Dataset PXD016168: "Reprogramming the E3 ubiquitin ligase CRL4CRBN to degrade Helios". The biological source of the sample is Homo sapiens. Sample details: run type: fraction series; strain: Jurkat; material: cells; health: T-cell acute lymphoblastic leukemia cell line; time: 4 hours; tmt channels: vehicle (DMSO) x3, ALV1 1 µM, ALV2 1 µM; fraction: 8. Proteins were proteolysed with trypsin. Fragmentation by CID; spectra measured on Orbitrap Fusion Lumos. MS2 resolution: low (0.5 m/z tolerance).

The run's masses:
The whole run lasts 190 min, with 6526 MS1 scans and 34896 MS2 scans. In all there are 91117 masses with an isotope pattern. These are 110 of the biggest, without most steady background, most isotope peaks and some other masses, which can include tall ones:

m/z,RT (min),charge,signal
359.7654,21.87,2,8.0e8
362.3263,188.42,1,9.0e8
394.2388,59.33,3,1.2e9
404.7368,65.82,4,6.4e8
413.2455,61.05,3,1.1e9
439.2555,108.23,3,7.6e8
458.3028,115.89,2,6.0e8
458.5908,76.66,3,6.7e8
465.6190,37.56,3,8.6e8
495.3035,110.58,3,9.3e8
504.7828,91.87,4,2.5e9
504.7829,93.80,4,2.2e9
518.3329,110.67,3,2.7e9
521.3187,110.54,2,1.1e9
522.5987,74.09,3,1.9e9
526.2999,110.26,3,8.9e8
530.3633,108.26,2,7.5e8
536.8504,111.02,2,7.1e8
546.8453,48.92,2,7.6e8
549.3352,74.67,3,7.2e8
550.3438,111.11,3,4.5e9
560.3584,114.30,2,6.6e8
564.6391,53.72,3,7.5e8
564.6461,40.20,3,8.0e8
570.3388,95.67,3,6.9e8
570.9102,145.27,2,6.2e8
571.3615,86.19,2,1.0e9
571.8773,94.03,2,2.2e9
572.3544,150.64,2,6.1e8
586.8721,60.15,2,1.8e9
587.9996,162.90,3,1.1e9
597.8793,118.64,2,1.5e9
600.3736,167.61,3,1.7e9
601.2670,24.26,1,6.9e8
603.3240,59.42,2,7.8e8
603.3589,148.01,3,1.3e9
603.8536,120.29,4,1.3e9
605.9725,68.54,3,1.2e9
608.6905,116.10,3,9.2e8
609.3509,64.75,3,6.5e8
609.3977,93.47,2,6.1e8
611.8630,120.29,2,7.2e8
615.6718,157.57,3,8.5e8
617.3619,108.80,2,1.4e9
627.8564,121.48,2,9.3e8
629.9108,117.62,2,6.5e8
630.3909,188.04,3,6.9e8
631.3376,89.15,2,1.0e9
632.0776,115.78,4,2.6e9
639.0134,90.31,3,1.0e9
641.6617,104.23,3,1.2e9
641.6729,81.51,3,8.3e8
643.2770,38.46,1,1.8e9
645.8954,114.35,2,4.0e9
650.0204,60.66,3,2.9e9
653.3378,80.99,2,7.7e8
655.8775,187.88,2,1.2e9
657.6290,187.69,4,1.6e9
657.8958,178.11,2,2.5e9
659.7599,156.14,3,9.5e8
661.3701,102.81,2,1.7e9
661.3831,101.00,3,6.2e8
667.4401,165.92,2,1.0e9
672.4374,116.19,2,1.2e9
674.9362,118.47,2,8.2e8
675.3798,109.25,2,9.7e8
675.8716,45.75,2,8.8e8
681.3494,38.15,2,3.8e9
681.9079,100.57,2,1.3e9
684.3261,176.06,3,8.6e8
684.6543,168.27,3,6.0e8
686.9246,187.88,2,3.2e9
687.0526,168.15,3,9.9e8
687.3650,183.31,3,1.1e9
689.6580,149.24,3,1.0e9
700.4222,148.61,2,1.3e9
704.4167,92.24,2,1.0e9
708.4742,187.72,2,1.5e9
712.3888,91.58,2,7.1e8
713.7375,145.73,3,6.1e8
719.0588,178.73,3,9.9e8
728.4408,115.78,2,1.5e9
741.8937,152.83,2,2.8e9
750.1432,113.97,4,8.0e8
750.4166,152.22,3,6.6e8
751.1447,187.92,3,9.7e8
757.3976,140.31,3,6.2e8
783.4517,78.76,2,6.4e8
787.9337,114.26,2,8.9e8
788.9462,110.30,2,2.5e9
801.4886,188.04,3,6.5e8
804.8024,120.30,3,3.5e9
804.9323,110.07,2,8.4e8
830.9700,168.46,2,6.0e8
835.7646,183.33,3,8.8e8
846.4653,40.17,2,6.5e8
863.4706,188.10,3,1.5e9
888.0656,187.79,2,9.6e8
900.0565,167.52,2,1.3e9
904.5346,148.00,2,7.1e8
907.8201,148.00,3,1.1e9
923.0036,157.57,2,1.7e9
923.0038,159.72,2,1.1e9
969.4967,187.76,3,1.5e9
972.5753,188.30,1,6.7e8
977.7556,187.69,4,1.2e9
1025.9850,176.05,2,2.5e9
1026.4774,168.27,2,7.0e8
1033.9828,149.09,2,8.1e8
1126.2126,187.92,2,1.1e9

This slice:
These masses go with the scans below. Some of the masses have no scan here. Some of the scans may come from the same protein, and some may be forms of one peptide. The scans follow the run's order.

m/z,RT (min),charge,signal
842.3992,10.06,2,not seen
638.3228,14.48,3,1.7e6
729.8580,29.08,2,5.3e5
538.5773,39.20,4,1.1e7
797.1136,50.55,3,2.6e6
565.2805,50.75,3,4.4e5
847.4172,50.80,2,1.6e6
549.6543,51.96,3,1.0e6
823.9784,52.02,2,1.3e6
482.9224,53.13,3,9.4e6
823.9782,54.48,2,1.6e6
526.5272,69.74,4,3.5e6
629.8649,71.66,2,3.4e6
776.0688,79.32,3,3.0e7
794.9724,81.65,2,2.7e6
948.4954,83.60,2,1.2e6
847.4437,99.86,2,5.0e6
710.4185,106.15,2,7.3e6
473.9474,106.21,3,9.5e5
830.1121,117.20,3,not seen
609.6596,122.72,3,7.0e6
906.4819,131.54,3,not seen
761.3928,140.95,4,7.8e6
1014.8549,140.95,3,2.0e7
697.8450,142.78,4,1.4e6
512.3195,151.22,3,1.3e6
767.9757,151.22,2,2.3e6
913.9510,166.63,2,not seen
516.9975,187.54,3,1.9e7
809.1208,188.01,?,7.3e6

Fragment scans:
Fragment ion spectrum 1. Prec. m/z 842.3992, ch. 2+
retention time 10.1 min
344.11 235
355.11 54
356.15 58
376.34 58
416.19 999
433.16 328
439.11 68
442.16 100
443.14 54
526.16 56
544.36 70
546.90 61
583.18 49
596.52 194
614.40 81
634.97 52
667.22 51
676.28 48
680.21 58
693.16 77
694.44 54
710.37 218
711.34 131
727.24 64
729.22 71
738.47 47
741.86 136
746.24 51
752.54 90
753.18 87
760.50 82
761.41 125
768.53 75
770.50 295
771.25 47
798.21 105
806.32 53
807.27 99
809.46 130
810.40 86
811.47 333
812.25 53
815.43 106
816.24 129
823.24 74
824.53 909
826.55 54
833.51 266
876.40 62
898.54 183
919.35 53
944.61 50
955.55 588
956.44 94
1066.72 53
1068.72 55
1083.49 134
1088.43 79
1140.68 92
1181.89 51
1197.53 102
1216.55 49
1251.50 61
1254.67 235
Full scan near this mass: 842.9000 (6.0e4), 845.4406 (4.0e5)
Best match: GSGGGGGGGGQGSTNYGK[+229.1629] - 99%
Identified fragments: 376.34 y1, 433.16 y2, 596.52 y3, 710.37 y4, 811.47 y5, 898.54 y6, 955.55 y7, 1083.49 y8, 1140.68 y9, 1197.53 y10, 1254.67 y11, 741.86 y15++, 770.50 y16++, 544.36 b9, 729.22 b11, 1088.43 b15, 1251.50 b16, 761.41 y16-H2O++, 355.11 b6-H2O, 526.16 b9-H2O, 583.18 b10-H2O, 833.51 parent-H2O++

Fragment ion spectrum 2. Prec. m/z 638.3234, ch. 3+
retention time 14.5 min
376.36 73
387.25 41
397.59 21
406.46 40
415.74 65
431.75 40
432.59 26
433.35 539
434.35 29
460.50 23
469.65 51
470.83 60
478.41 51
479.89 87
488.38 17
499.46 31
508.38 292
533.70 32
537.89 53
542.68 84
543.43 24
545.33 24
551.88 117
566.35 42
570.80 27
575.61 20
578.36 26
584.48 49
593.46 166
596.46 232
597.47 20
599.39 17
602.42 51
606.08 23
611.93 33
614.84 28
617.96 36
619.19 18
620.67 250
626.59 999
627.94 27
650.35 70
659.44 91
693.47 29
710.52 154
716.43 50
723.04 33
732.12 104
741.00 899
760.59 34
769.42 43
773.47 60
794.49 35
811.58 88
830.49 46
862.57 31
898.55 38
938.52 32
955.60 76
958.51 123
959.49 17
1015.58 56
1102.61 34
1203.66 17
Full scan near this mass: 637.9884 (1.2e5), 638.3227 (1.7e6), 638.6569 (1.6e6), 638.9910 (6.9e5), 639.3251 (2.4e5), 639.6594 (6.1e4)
Relative to scan 1, the neutral mass is about 229.16 Da heavier. The peaks in common include that scan's y1, y2, y3, y4, y5, y6 and y7. Shifted by that mass: that scan's b9 to 773.47, b11 to 958.51.
Best match: [+229.1629]-GSGGGGGGGGQGSTNYGK[+229.1629] - 99%
Identified fragments: 376.36 y1, 433.35 y2, 596.46 y3, 710.52 y4, 811.58 y5, 898.55 y6, 955.60 y7, 570.80 y9++, 627.94 y11++, 488.38 b4, 545.33 b5, 602.42 b6, 659.44 b7, 716.43 b8, 773.47 b9, 387.25 b9++, 830.49 b10, 958.51 b11, 479.89 b11++, 1015.58 b12, 508.38 b12++, 1102.61 b13, 551.88 b13++, 1203.66 b14, 741.00 b16++, 769.42 b17++, 693.47 y4-NH3, 794.49 y5-NH3, 938.52 y7-NH3, 584.48 b6-H2O, 593.46 b14-H2O++, 732.12 b16-H2O++, 542.68 y8++ or b13-H2O++, 434.35 y2 13C, 597.47 y3 13C, 959.49 b11 13C

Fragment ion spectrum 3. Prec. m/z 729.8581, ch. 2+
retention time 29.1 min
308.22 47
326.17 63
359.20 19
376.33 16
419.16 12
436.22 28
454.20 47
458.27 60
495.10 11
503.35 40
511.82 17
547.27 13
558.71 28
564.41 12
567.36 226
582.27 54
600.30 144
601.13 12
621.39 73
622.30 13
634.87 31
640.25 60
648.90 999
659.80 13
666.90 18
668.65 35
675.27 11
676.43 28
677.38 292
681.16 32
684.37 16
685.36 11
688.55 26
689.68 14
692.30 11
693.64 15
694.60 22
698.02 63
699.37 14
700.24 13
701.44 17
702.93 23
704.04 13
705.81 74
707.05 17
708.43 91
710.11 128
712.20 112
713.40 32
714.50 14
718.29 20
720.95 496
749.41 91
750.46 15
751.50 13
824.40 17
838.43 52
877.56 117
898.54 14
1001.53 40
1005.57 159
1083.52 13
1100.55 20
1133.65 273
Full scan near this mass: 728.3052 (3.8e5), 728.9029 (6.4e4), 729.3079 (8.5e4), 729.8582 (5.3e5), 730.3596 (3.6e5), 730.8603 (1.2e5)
Best match: [+229.1629]-EVYQQQQYGS - 99%
Identified fragments: 326.17 y3, 454.20 y4, 582.27 y5, 838.43 y7, 1001.53 y8, 1100.55 y9, 458.27 b2, 621.39 b3, 749.41 b4, 877.56 b5, 1005.57 b6, 1133.65 b7, 308.22 y3-H2O, 436.22 y4-H2O, 720.95 parent-H2O++, 622.30 b3 13C, 750.46 b4 13C

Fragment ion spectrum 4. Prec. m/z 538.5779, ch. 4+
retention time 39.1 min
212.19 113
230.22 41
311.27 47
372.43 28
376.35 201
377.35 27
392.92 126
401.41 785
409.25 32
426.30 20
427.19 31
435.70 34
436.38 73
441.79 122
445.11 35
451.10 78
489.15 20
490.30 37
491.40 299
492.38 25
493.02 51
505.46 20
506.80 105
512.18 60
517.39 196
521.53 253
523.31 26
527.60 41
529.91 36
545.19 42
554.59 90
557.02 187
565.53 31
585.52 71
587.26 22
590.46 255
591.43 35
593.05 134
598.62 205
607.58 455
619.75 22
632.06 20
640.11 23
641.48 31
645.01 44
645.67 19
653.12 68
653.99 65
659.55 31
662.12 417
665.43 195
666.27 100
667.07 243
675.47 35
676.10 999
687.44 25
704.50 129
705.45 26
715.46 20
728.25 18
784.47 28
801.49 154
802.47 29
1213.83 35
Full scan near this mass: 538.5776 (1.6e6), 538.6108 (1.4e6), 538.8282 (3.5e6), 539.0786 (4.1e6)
Best match: [+229.1629]-K[+229.1629]GVQLQTHPNVDK[+229.1629] - 99%
Identified fragments: 376.35 y1, 491.40 y2, 590.46 y3, 704.50 y4, 801.49 y5, 401.41 y5++, 372.43 b3++, 436.38 b4++, 493.02 b5++, 557.02 b6++, 1213.83 b7, 607.58 b7++, 676.10 b8++, 521.53 b10+++, 554.59 b11+++, 593.05 b12+++, 687.44 y4-NH3, 784.47 y5-NH3, 598.62 b7-H2O++, 667.07 b8-H2O++, 377.35 y1 13C, 492.38 y2 13C, 591.43 y3 13C, 705.45 y4 13C, 802.47 y5 13C

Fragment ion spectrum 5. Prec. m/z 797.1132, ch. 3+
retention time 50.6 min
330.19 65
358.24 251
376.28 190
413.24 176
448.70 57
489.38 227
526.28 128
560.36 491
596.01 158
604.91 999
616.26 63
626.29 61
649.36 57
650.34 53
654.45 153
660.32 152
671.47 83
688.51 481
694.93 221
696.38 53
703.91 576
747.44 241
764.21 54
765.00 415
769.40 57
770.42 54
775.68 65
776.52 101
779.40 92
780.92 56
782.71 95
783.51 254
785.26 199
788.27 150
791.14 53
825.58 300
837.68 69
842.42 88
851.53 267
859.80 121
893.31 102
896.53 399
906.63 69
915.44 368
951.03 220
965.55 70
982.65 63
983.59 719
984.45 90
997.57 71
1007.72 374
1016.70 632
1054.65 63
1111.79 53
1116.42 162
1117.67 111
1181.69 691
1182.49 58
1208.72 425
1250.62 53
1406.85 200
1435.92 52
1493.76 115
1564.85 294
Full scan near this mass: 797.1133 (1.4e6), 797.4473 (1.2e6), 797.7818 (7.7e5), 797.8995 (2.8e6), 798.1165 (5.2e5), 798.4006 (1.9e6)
Best match: [+229.1629]-QPAQELSPTPGGTAHQALK[+229.1629] - 99%
Identified fragments: 376.28 y1, 489.38 y2, 560.36 y3, 688.51 y4, 825.58 y5, 413.24 y5++, 997.57 y7, 1054.65 y8, 1111.79 y9, 1208.72 y10, 604.91 y10++, 1406.85 y12, 703.91 y12++, 1016.70 y18++, 358.24 b1, 526.28 b3, 654.45 b4, 783.51 b5, 983.59 b7, 1181.69 b9, 1564.85 b14, 851.53 b15++, 915.44 b16++, 951.03 b17++, 1007.72 b18++, 671.47 y4-NH3, 596.01 y10-H2O++, 694.93 y12-H2O++, 965.55 b7-H2O, 842.42 b15-H2O++, 906.63 b16-H2O++, 330.19 a1, 747.44 y13++ or b13++, 896.53 b6 or y6, 1493.76 b13 or y13, 791.14 parent-H2O+++, 984.45 b7 13C

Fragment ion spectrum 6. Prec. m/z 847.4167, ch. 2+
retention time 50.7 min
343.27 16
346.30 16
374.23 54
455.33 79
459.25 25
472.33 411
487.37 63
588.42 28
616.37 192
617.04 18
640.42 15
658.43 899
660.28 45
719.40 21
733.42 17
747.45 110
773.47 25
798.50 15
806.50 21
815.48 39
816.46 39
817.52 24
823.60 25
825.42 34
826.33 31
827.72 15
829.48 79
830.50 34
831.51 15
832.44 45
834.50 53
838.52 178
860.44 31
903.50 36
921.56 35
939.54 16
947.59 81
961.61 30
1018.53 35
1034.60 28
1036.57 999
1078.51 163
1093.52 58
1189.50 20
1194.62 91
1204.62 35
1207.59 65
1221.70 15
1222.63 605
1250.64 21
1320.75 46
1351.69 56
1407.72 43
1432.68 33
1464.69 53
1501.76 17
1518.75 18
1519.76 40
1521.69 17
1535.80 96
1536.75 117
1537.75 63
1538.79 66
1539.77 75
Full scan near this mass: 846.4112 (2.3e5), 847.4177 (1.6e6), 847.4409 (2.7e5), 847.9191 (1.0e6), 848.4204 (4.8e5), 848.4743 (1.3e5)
Best match: [+229.1629]-GSLEMSSDGEPLSR - 99%
Identified fragments: 472.33 y4, 658.43 y6, 773.47 y7, 860.44 y8, 947.59 y9, 1078.51 y10, 1207.59 y11, 1320.75 y12, 1407.72 y13, 374.23 b2, 487.37 b3, 616.37 b4, 747.45 b5, 834.50 b6, 921.56 b7, 1036.57 b8, 1093.52 b9, 1222.63 b10, 1432.68 b12, 1519.76 b13, 455.33 y4-NH3, 640.42 y6-H2O, 1189.50 y11-H2O, 903.50 b7-H2O, 1018.53 b8-H2O, 1204.62 b10-H2O, 1501.76 b13-H2O, 346.30 a2, 588.42 a4, 719.40 a5, 806.50 a6, 1194.62 a10, 838.52 parent-H2O++

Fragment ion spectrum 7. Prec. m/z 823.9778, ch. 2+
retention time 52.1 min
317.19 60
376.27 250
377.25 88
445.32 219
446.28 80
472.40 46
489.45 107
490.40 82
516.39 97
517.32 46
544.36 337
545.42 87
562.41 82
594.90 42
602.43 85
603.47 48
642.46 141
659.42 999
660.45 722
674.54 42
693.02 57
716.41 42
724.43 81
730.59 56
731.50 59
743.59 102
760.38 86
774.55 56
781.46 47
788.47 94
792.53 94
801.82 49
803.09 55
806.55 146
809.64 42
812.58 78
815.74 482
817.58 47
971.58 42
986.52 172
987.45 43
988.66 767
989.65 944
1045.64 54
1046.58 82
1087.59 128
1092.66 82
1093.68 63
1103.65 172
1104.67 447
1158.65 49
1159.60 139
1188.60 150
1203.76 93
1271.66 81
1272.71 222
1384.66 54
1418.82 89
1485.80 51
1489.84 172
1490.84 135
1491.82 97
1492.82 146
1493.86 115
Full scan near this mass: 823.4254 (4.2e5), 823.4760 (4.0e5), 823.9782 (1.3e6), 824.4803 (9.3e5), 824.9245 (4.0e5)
Best match: [+229.1629]-SQVN[+0.9840]GNSGALIK[+229.1629] - 99%
Identified fragments: 376.27 y1, 489.45 y2, 602.43 y3, 730.59 y5, 817.58 y6, 988.66 y8, 1103.65 y9, 317.19 b1, 445.32 b2, 544.36 b3, 659.42 b4, 716.41 b5, 1045.64 b9, 1158.65 b10, 1271.66 b11, 472.40 y2-NH3, 971.58 y8-NH3, 642.46 b4-NH3, 812.58 b6-H2O, 516.39 a3, 377.25 y1 13C, 446.28 b2 13C, 545.42 b3 13C

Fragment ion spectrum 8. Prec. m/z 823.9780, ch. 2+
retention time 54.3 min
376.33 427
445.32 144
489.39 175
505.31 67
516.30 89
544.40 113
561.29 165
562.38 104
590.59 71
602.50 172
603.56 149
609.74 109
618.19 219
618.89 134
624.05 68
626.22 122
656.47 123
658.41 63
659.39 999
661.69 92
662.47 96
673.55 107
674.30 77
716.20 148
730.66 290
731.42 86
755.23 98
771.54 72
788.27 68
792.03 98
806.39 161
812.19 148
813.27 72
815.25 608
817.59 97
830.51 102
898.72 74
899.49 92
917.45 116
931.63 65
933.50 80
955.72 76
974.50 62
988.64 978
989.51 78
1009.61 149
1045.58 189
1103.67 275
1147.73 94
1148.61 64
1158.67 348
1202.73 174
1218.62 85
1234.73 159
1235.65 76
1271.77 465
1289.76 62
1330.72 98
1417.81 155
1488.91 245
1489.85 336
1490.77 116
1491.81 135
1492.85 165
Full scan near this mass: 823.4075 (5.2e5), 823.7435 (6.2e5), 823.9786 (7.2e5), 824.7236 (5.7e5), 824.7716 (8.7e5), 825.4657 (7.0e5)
The same precursor as scan 7, but 2 min later. Recurring here: scan 7's b11, y1, y2, y3, y5, y6, y8 and y9.
Best match: [+229.1629]-SQVN[+0.9840]GNSGALIK[+229.1629] - 98%
Identified fragments: 376.33 y1, 489.39 y2, 602.50 y3, 673.55 y4, 730.66 y5, 817.59 y6, 931.63 y7, 988.64 y8, 1103.67 y9, 1202.73 y10, 1330.72 y11, 445.32 b2, 544.40 b3, 659.39 b4, 830.51 b6, 917.45 b7, 974.50 b8, 1045.58 b9, 1158.67 b10, 1271.77 b11, 656.47 y4-NH3, 899.49 b7-H2O, 516.30 a3, 815.25 parent-H2O++, 989.51 y8 13C

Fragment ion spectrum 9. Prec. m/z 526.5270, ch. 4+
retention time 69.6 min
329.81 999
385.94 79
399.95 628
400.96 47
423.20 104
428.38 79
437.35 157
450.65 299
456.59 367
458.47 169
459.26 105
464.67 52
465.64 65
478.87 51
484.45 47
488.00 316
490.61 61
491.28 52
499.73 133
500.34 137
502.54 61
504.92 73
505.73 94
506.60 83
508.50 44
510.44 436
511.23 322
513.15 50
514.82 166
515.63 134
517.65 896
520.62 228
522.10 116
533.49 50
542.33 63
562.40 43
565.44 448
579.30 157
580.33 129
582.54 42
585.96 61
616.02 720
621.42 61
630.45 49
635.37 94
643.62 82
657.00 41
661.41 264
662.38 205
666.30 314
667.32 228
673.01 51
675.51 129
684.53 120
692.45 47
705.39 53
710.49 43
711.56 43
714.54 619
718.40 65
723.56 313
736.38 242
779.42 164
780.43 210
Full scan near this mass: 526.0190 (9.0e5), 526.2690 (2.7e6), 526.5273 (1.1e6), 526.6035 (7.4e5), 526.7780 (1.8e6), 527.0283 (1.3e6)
Best match: [+229.1629]-EEFTHTTLAADVMRPR - 99%
Identified fragments: 428.38 y3, 329.81 y5++, 458.47 y8++, 514.82 y9++, 565.44 y10++, 616.02 y11++, 684.53 y12++, 456.59 y12+++, 635.37 b3, 736.38 b4, 437.35 b5++, 630.45 b9++, 666.30 b10++, 723.56 b11++, 718.40 b4-H2O, 714.54 b11-H2O++, 522.10 parent-H2O++++

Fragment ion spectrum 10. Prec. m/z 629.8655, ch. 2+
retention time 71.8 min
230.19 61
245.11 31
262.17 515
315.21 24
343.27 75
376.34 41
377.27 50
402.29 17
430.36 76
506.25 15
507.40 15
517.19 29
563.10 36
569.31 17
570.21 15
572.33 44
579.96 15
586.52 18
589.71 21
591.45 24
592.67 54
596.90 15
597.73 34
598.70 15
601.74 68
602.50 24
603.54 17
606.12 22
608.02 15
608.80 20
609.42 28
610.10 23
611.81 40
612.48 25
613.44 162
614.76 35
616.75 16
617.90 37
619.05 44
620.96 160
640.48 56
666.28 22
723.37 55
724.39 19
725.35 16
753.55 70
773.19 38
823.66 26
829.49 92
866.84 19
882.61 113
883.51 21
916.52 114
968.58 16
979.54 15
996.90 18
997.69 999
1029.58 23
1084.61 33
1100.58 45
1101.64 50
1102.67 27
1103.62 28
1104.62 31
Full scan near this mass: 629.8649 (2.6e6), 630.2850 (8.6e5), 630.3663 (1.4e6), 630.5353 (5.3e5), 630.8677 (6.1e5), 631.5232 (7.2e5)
Best match: [+229.1629]-LSPIIEDSR - 99%
Identified fragments: 262.17 y2, 377.27 y3, 829.49 y7, 916.52 y8, 343.27 b1, 430.36 b2, 640.48 b4, 753.55 b5, 882.61 b6, 997.69 b7, 1084.61 b8, 315.21 a1, 612.48 a4, 620.96 parent-H2O++, 883.51 b6 13C

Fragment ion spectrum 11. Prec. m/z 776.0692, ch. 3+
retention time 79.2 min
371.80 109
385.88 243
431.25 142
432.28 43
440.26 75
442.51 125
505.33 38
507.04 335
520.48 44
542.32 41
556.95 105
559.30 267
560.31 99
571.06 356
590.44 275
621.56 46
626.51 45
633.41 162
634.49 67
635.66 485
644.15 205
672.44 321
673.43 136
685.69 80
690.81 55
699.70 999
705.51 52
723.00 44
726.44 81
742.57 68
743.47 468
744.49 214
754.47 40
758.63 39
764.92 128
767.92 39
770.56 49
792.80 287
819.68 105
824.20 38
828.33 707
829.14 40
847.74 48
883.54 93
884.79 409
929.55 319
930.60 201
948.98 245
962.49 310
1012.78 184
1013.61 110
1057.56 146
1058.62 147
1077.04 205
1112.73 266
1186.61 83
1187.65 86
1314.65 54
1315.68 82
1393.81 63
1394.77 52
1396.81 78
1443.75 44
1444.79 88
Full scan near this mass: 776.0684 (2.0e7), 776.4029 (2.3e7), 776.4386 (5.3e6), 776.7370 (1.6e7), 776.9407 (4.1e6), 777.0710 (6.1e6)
Best match: [+229.1629]-FQQHLEQEQWALQQQR - 99%
Identified fragments: 431.25 y3, 559.30 y4, 672.44 y5, 743.47 y6, 929.55 y7, 1057.56 y8, 1186.61 y9, 1314.65 y10, 1443.75 y11, 847.74 y13++, 505.33 b2, 633.41 b3, 770.56 b4, 385.88 b4++, 883.54 b5, 442.51 b5++, 507.04 b6++, 571.06 b7++, 635.66 b8++, 699.70 b9++, 792.80 b10++, 828.33 b11++, 884.79 b12++, 1012.78 b14++, 1077.04 b15++, 542.32 y4-NH3, 726.44 y6-NH3, 626.51 b8-H2O++, 432.28 y3 13C, 560.31 y4 13C, 634.49 b3 13C, 673.43 y5 13C, 744.49 y6 13C, 930.60 y7 13C

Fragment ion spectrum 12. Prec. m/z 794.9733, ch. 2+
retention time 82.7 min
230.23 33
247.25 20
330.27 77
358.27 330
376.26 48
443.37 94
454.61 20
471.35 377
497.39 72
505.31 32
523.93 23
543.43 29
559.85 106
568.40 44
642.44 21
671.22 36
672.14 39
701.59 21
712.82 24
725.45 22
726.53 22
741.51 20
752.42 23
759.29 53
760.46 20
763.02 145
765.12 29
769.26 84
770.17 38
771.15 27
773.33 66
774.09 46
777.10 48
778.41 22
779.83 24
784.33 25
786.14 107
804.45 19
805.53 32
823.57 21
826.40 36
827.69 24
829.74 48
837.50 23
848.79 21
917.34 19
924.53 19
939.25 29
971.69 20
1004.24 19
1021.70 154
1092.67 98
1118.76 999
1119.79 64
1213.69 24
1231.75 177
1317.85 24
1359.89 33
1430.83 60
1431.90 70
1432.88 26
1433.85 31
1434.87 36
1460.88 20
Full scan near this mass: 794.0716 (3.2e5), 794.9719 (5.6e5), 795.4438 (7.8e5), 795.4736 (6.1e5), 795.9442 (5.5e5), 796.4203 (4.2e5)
Best match: [+229.1629]-QLPPTAALAPGAPR - 99%
Identified fragments: 497.39 y5, 752.42 y8, 823.57 y9, 924.53 y10, 1118.76 y12, 559.85 y12++, 1231.75 y13, 358.27 b1, 471.35 b2, 837.50 b6, 1092.67 b9, 1317.85 b12, 805.53 y9-H2O, 1213.69 y13-H2O, 330.27 a1, 443.37 a2, 1021.70 b8 or y11, 786.14 parent-H2O++, 1119.79 y12 13C

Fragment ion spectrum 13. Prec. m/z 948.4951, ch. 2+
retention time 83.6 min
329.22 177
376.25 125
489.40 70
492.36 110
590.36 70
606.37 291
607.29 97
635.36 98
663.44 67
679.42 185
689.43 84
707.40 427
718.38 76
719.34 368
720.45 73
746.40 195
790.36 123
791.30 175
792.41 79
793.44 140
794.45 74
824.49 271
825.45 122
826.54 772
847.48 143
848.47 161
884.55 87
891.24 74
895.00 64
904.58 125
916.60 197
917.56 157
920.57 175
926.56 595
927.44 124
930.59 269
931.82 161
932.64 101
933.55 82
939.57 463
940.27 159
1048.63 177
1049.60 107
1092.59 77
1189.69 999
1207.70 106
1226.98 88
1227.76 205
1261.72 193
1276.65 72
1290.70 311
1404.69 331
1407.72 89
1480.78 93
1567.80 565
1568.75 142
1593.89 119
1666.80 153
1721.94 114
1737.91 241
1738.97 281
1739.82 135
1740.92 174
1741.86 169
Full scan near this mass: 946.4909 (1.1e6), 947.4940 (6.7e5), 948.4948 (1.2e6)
Best match: [+229.1629]-VYNTPSTSQSWLQR - 99%
Identified fragments: 904.58 y7, 1092.59 y9, 1189.69 y10, 1290.70 y11, 1404.69 y12, 1567.80 y13, 329.22 b1, 492.36 b2, 606.37 b3, 707.40 b4, 1207.70 b9, 1480.78 b11, 1593.89 b12, 1721.94 b13, 1276.65 b10-H2O, 679.42 a4, 689.43 y5 or b4-H2O, 939.57 parent-H2O++, 607.29 b3 13C, 1568.75 y13 13C

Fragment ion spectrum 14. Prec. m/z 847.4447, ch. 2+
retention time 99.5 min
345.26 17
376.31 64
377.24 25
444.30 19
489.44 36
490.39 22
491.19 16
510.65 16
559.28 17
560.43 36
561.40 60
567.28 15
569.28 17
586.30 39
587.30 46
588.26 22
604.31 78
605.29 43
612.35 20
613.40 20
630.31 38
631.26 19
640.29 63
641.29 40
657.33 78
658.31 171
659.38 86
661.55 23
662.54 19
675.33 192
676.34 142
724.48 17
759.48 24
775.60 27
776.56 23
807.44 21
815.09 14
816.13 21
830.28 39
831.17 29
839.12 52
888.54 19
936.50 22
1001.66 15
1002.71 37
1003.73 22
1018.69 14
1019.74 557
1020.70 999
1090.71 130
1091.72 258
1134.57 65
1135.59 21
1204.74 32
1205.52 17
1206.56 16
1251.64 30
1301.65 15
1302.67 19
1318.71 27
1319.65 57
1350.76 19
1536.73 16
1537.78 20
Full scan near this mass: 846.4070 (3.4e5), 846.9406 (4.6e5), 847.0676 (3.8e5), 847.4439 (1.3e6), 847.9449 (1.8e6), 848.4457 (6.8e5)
Best match: SC[+57.0215]ENLAPFNTALK[+229.1629] - 99%
Identified fragments: 376.31 y1, 489.44 y2, 560.43 y3, 661.55 y4, 775.60 y5, 1019.74 y7, 1090.71 y8, 604.31 b5, 675.33 b6, 1134.57 b10, 1318.71 b12, 1001.66 y7-H2O, 1002.71 y7-NH3, 586.30 b5-H2O, 587.30 b5-NH3, 657.33 b6-H2O, 658.31 b6-NH3, 1301.65 b12-NH3, 588.26 b5-NH3 13C, 659.38 b6-NH3 13C, 1003.73 y7-NH3 13C, 1135.59 b10 13C

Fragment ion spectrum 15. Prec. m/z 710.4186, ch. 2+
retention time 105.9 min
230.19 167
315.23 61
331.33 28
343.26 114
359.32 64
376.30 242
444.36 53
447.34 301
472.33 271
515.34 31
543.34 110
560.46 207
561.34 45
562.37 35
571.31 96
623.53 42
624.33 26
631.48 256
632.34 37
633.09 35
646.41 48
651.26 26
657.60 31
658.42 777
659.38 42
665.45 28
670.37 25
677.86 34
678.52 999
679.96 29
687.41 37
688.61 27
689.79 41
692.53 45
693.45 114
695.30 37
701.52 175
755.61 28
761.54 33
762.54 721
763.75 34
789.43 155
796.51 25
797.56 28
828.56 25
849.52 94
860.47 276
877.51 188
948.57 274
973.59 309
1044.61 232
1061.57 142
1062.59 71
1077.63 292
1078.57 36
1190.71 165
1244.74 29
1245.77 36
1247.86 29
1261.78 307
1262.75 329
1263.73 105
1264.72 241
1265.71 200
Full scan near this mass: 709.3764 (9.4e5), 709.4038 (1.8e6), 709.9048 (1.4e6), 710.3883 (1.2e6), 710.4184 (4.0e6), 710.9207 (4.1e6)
Best match: [+229.1629]-LEADMALAK[+229.1629] - 99%
Identified fragments: 376.30 y1, 447.34 y2, 560.46 y3, 631.48 y4, 762.54 y5, 877.51 y6, 948.57 y7, 1077.63 y8, 343.26 b1, 472.33 b2, 543.34 b3, 658.42 b4, 789.43 b5, 860.47 b6, 973.59 b7, 1044.61 b8, 359.32 y1-NH3, 315.23 a1, 444.36 a2, 515.34 a3, 701.52 parent-H2O++, 561.34 y3 13C, 632.34 y4 13C, 659.38 b4 13C, 1078.57 y8 13C

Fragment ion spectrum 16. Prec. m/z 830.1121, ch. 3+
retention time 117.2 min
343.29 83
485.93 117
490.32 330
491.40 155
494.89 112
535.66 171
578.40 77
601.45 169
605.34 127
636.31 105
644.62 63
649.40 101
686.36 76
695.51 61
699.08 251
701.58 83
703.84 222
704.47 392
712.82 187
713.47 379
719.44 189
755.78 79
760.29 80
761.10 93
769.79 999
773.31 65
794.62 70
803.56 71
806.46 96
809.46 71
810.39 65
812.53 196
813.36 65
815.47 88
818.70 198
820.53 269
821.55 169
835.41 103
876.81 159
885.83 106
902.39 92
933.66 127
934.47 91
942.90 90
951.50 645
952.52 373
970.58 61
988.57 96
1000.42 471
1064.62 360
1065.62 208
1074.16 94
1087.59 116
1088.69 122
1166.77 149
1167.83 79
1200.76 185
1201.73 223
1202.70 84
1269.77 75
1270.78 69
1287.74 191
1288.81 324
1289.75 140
Best match: [+229.1629]-LTQNSQSVLSHLMTNDNK[+229.1629] - 99%
Identified fragments: 490.32 y2, 605.34 y3, 719.44 y4, 820.53 y5, 951.50 y6, 1064.62 y7, 1201.73 y8, 1288.81 y9, 701.58 y10++, 794.62 y12++, 902.39 y14++, 343.29 b1, 686.36 b4, 988.57 b7, 1087.59 b8, 1200.76 b9, 1287.74 b10, 644.62 b10++, 712.82 b11++, 769.79 b12++, 885.83 b14++, 1000.42 b16++, 803.56 y5-NH3, 970.58 b7-H2O, 1269.77 b10-H2O, 821.55 y5 13C, 952.52 y6 13C, 1065.62 y7 13C, 1202.70 y8 13C, 1289.75 y9 13C

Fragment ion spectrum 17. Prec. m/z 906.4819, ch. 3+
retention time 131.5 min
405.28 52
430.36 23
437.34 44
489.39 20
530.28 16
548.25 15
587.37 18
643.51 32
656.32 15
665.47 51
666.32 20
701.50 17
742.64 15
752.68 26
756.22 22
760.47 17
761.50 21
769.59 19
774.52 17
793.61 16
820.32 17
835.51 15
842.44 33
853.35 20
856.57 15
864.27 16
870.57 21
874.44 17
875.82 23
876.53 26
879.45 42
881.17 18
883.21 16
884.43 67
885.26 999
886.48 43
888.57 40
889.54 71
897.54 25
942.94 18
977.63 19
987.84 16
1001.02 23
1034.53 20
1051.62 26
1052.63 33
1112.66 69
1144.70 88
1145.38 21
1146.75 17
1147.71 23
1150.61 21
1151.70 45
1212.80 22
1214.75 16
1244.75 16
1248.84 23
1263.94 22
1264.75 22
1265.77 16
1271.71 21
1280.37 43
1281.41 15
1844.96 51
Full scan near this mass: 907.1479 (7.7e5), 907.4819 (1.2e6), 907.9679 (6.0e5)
Best match: [+229.1629]-SLPELSASAELC[+57.0215]IEDRPM[+15.9949]PK[+229.1629] - 90%
Identified fragments: 437.34 y5++, 752.68 y10++, 1144.70 y18++, 430.36 b2, 1844.96 b15, 1001.02 b16++, 1212.80 y8-H2O

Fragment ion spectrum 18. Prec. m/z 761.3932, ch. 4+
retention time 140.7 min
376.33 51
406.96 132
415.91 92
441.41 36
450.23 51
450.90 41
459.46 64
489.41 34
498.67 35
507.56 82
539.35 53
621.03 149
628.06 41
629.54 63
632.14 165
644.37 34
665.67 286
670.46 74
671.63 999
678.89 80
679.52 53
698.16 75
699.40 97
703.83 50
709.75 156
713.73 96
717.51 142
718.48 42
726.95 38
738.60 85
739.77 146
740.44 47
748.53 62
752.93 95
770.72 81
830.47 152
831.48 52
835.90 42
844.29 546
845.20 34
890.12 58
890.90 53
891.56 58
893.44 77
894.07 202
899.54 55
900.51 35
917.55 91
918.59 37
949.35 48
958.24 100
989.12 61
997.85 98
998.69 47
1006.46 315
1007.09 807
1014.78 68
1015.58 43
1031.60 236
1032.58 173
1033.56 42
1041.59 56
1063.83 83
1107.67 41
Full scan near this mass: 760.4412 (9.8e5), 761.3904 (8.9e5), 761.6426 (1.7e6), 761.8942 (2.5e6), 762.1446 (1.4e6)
Best match: [+229.1629]-DITGTLSNPEVFNYGVETHEAYK[+229.1629] - 99%
Identified fragments: 376.33 y1, 539.35 y2, 632.14 y9++, 770.72 y11++, 844.29 y12++, 958.24 y14++, 1006.46 y15++, 671.63 y15+++, 1063.83 y16++, 709.75 y16+++, 738.60 y17+++, 717.51 b5, 830.47 b6, 415.91 b6++, 917.55 b7, 1031.60 b8, 678.89 b11++, 699.40 b5-H2O, 899.54 b7-H2O, 718.48 b5 13C, 831.48 b6 13C, 900.51 b7-H2O 13C, 918.59 b7 13C, 1032.58 b8 13C

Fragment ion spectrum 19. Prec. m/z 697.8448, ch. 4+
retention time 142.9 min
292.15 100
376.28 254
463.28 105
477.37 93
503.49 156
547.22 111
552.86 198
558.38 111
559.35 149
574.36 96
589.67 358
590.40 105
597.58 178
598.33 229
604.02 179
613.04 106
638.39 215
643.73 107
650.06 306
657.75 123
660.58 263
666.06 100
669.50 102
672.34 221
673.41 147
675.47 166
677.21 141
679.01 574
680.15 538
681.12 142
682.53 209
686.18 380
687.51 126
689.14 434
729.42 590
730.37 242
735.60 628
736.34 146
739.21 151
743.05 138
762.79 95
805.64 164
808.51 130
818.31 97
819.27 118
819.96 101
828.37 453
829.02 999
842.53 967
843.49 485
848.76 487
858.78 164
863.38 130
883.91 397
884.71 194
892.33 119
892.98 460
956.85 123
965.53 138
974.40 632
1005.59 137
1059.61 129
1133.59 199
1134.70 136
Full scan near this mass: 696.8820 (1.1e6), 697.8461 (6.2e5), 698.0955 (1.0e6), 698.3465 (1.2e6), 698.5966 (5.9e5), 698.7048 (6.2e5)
Best match: [+229.1629]-EEALGLYQWIYHTHEDAQEAR - 99%
Identified fragments: 574.36 y5, 689.14 y6, 818.31 y7, 597.58 y10++, 679.01 y11++, 735.60 y12++, 828.37 y13++, 892.33 y14++, 974.40 y15++, 650.06 y15+++, 559.35 b3, 672.34 b4, 729.42 b5, 842.53 b6, 1005.59 b7, 1133.59 b8, 848.76 b19+++, 730.37 b5 13C, 843.49 b6 13C, 1134.70 b8 13C

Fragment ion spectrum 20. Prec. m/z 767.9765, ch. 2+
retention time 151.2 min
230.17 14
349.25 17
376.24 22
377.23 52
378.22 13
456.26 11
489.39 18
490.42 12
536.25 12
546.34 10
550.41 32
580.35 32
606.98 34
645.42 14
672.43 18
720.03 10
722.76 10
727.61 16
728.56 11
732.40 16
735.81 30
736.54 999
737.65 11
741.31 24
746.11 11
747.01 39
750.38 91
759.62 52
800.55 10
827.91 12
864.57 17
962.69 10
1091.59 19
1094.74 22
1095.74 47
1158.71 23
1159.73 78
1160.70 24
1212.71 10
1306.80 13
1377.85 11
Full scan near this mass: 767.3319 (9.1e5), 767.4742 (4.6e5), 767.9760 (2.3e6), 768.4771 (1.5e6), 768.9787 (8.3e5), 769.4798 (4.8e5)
Best match: [+229.1629]-FPVVAM[+15.9949]GVLK[+229.1629] - 90%
Identified fragments: 376.24 y1, 489.39 y2, 645.42 y4, 1158.71 y9, 377.23 b1, 672.43 b4, 1159.73 b9, 349.25 a1, 378.22 b1 13C, 1160.70 b9 13C

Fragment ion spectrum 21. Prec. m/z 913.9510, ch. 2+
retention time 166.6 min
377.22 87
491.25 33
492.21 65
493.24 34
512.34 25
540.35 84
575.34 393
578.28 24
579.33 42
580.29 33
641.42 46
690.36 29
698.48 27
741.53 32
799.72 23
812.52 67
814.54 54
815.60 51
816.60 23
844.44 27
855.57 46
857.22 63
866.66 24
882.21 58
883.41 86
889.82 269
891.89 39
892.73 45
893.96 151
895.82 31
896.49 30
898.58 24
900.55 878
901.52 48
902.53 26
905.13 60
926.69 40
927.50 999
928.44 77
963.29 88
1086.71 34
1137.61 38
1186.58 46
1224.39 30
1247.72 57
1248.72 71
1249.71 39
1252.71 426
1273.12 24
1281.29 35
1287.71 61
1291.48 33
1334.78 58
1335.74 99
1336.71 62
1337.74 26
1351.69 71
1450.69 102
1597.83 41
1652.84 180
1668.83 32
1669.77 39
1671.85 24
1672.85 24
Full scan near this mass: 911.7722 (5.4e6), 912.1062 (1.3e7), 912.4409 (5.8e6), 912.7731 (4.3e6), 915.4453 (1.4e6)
Best match: [+229.1629]-FYTGNDPLDVWDR - 99%
Identified fragments: 575.34 y4, 690.36 y5, 900.55 y7, 1186.58 y10, 1287.71 y11, 1450.69 y12, 377.22 b1, 540.35 b2, 641.42 b3, 698.48 b4, 812.52 b5, 927.50 b6, 1137.61 b8, 1252.71 b9, 1351.69 b10, 1652.84 b12, 883.41 y7-NH3, 1334.78 b10-NH3, 512.34 a2, 905.13 parent-H2O++, 901.52 y7 13C, 928.44 b6 13C

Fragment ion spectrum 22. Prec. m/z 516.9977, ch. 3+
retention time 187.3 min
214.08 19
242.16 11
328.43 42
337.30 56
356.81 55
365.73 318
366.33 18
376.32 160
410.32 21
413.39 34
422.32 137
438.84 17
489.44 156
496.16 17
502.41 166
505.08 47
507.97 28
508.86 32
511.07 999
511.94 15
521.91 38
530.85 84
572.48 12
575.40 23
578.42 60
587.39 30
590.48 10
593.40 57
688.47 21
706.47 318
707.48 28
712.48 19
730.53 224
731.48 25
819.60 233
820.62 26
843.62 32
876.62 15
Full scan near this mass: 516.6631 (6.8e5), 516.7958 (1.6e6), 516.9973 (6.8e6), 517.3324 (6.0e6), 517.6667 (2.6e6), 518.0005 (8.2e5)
Best match: [+229.1629]-TELVFGLALK[+229.1629] - 99%
Identified fragments: 376.32 y1, 489.44 y2, 730.53 y5, 365.73 y5++, 819.60 b5, 410.32 b5++, 876.62 b6, 530.85 b8++, 587.39 b9++, 521.91 b8-H2O++, 578.42 b9-H2O++, 511.07 parent-H2O+++, 731.48 y5 13C, 820.62 b5 13C

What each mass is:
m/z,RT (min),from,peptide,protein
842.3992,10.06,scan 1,GSGGGGGGGGQGSTNYGK[+229.1629],HNRNPAB
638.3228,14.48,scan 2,[+229.1629]-GSGGGGGGGGQGSTNYGK[+229.1629],HNRNPAB
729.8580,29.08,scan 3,[+229.1629]-EVYQQQQYGS,HNRNPAB (or a close relative)
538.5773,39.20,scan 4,[+229.1629]-K[+229.1629]GVQLQTHPNVDK[+229.1629],ARCN1
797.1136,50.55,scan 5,[+229.1629]-QPAQELSPTPGGTAHQALK[+229.1629],CEP131
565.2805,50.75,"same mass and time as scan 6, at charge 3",[+229.1629]-GSLEMSSDGEPLSR,AEBP2
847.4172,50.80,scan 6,[+229.1629]-GSLEMSSDGEPLSR,AEBP2
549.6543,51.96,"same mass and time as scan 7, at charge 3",[+229.1629]-SQVN[+0.9840]GNSGALIK[+229.1629],FAM120C
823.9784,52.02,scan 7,[+229.1629]-SQVN[+0.9840]GNSGALIK[+229.1629],FAM120C
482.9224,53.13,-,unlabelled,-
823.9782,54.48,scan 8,[+229.1629]-SQVN[+0.9840]GNSGALIK[+229.1629],FAM120C
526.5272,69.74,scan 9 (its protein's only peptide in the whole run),[+229.1629]-EEFTHTTLAADVMRPR,CLCN3 (rests on one peptide)
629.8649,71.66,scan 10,[+229.1629]-LSPIIEDSR,BUB1B
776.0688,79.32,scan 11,[+229.1629]-FQQHLEQEQWALQQQR,CEP131
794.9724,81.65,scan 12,[+229.1629]-QLPPTAALAPGAPR,FAM120C
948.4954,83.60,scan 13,[+229.1629]-VYNTPSTSQSWLQR,AEBP2
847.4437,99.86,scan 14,SC[+57.0215]ENLAPFNTALK[+229.1629],AIMP2
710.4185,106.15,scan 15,[+229.1629]-LEADMALAK[+229.1629],CEP131
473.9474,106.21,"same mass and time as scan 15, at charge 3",[+229.1629]-LEADMALAK[+229.1629],CEP131
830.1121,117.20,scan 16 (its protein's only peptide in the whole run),[+229.1629]-LTQNSQSVLSHLMTNDNK[+229.1629],GPSM2 (rests on one peptide)
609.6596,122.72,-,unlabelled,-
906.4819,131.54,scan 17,[+229.1629]-SLPELSASAELC[+57.0215]IEDRPM[+15.9949]PK[+229.1629],BUB1B
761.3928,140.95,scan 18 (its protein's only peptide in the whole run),[+229.1629]-DITGTLSNPEVFNYGVETHEAYK[+229.1629],NQO2 (rests on one peptide)
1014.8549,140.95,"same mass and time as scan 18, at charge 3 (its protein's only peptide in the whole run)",[+229.1629]-DITGTLSNPEVFNYGVETHEAYK[+229.1629],NQO2 (rests on one peptide)
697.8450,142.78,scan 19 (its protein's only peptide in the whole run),[+229.1629]-EEALGLYQWIYHTHEDAQEAR,PREX1 (rests on one peptide)
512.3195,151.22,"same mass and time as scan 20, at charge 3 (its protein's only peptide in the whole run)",[+229.1629]-FPVVAM[+15.9949]GVLK[+229.1629],NELFCD (rests on one peptide)
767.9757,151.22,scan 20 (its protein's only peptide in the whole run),[+229.1629]-FPVVAM[+15.9949]GVLK[+229.1629],NELFCD (rests on one peptide)
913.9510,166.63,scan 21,[+229.1629]-FYTGNDPLDVWDR,BUB1B
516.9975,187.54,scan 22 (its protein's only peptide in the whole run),[+229.1629]-TELVFGLALK[+229.1629],MAGEB4 (rests on one peptide)
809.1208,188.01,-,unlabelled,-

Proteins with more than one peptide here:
- Scans 1, 2 and 3: 2 peptides of Isoform 3 of Heterogeneous nuclear ribonucleoprotein A/B (HNRNPAB, Q99729-3). These scans cover residues 233-242 and 254-271 of its 285 residues. 1 of the peptides could also come from a close relative.
- Scans 5, 11 and 15: 3 peptides of Centrosomal protein of 131 kDa (CEP131, Q9UPN4). These scans cover residues 375-393, 778-793 and 907-915 of its 1083 residues.
- Scans 6 and 13: 2 peptides of Zinc finger protein AEBP2 (AEBP2, Q6ZN18). These scans cover residues 205-218 and 304-317 of its 517 residues.
- Scans 7, 8 and 12: 2 peptides of Constitutive coactivator of PPAR-gamma-like protein 2 (FAM120C, Q9NX05). These scans cover residues 42-55 and 1031-1042 of its 1096 residues.
- Scans 10, 17 and 21: 3 peptides of Mitotic checkpoint serine/threonine-protein kinase BUB1 beta (BUB1B, O60566). These scans cover residues 68-80, 669-677 and 733-752 of its 1050 residues.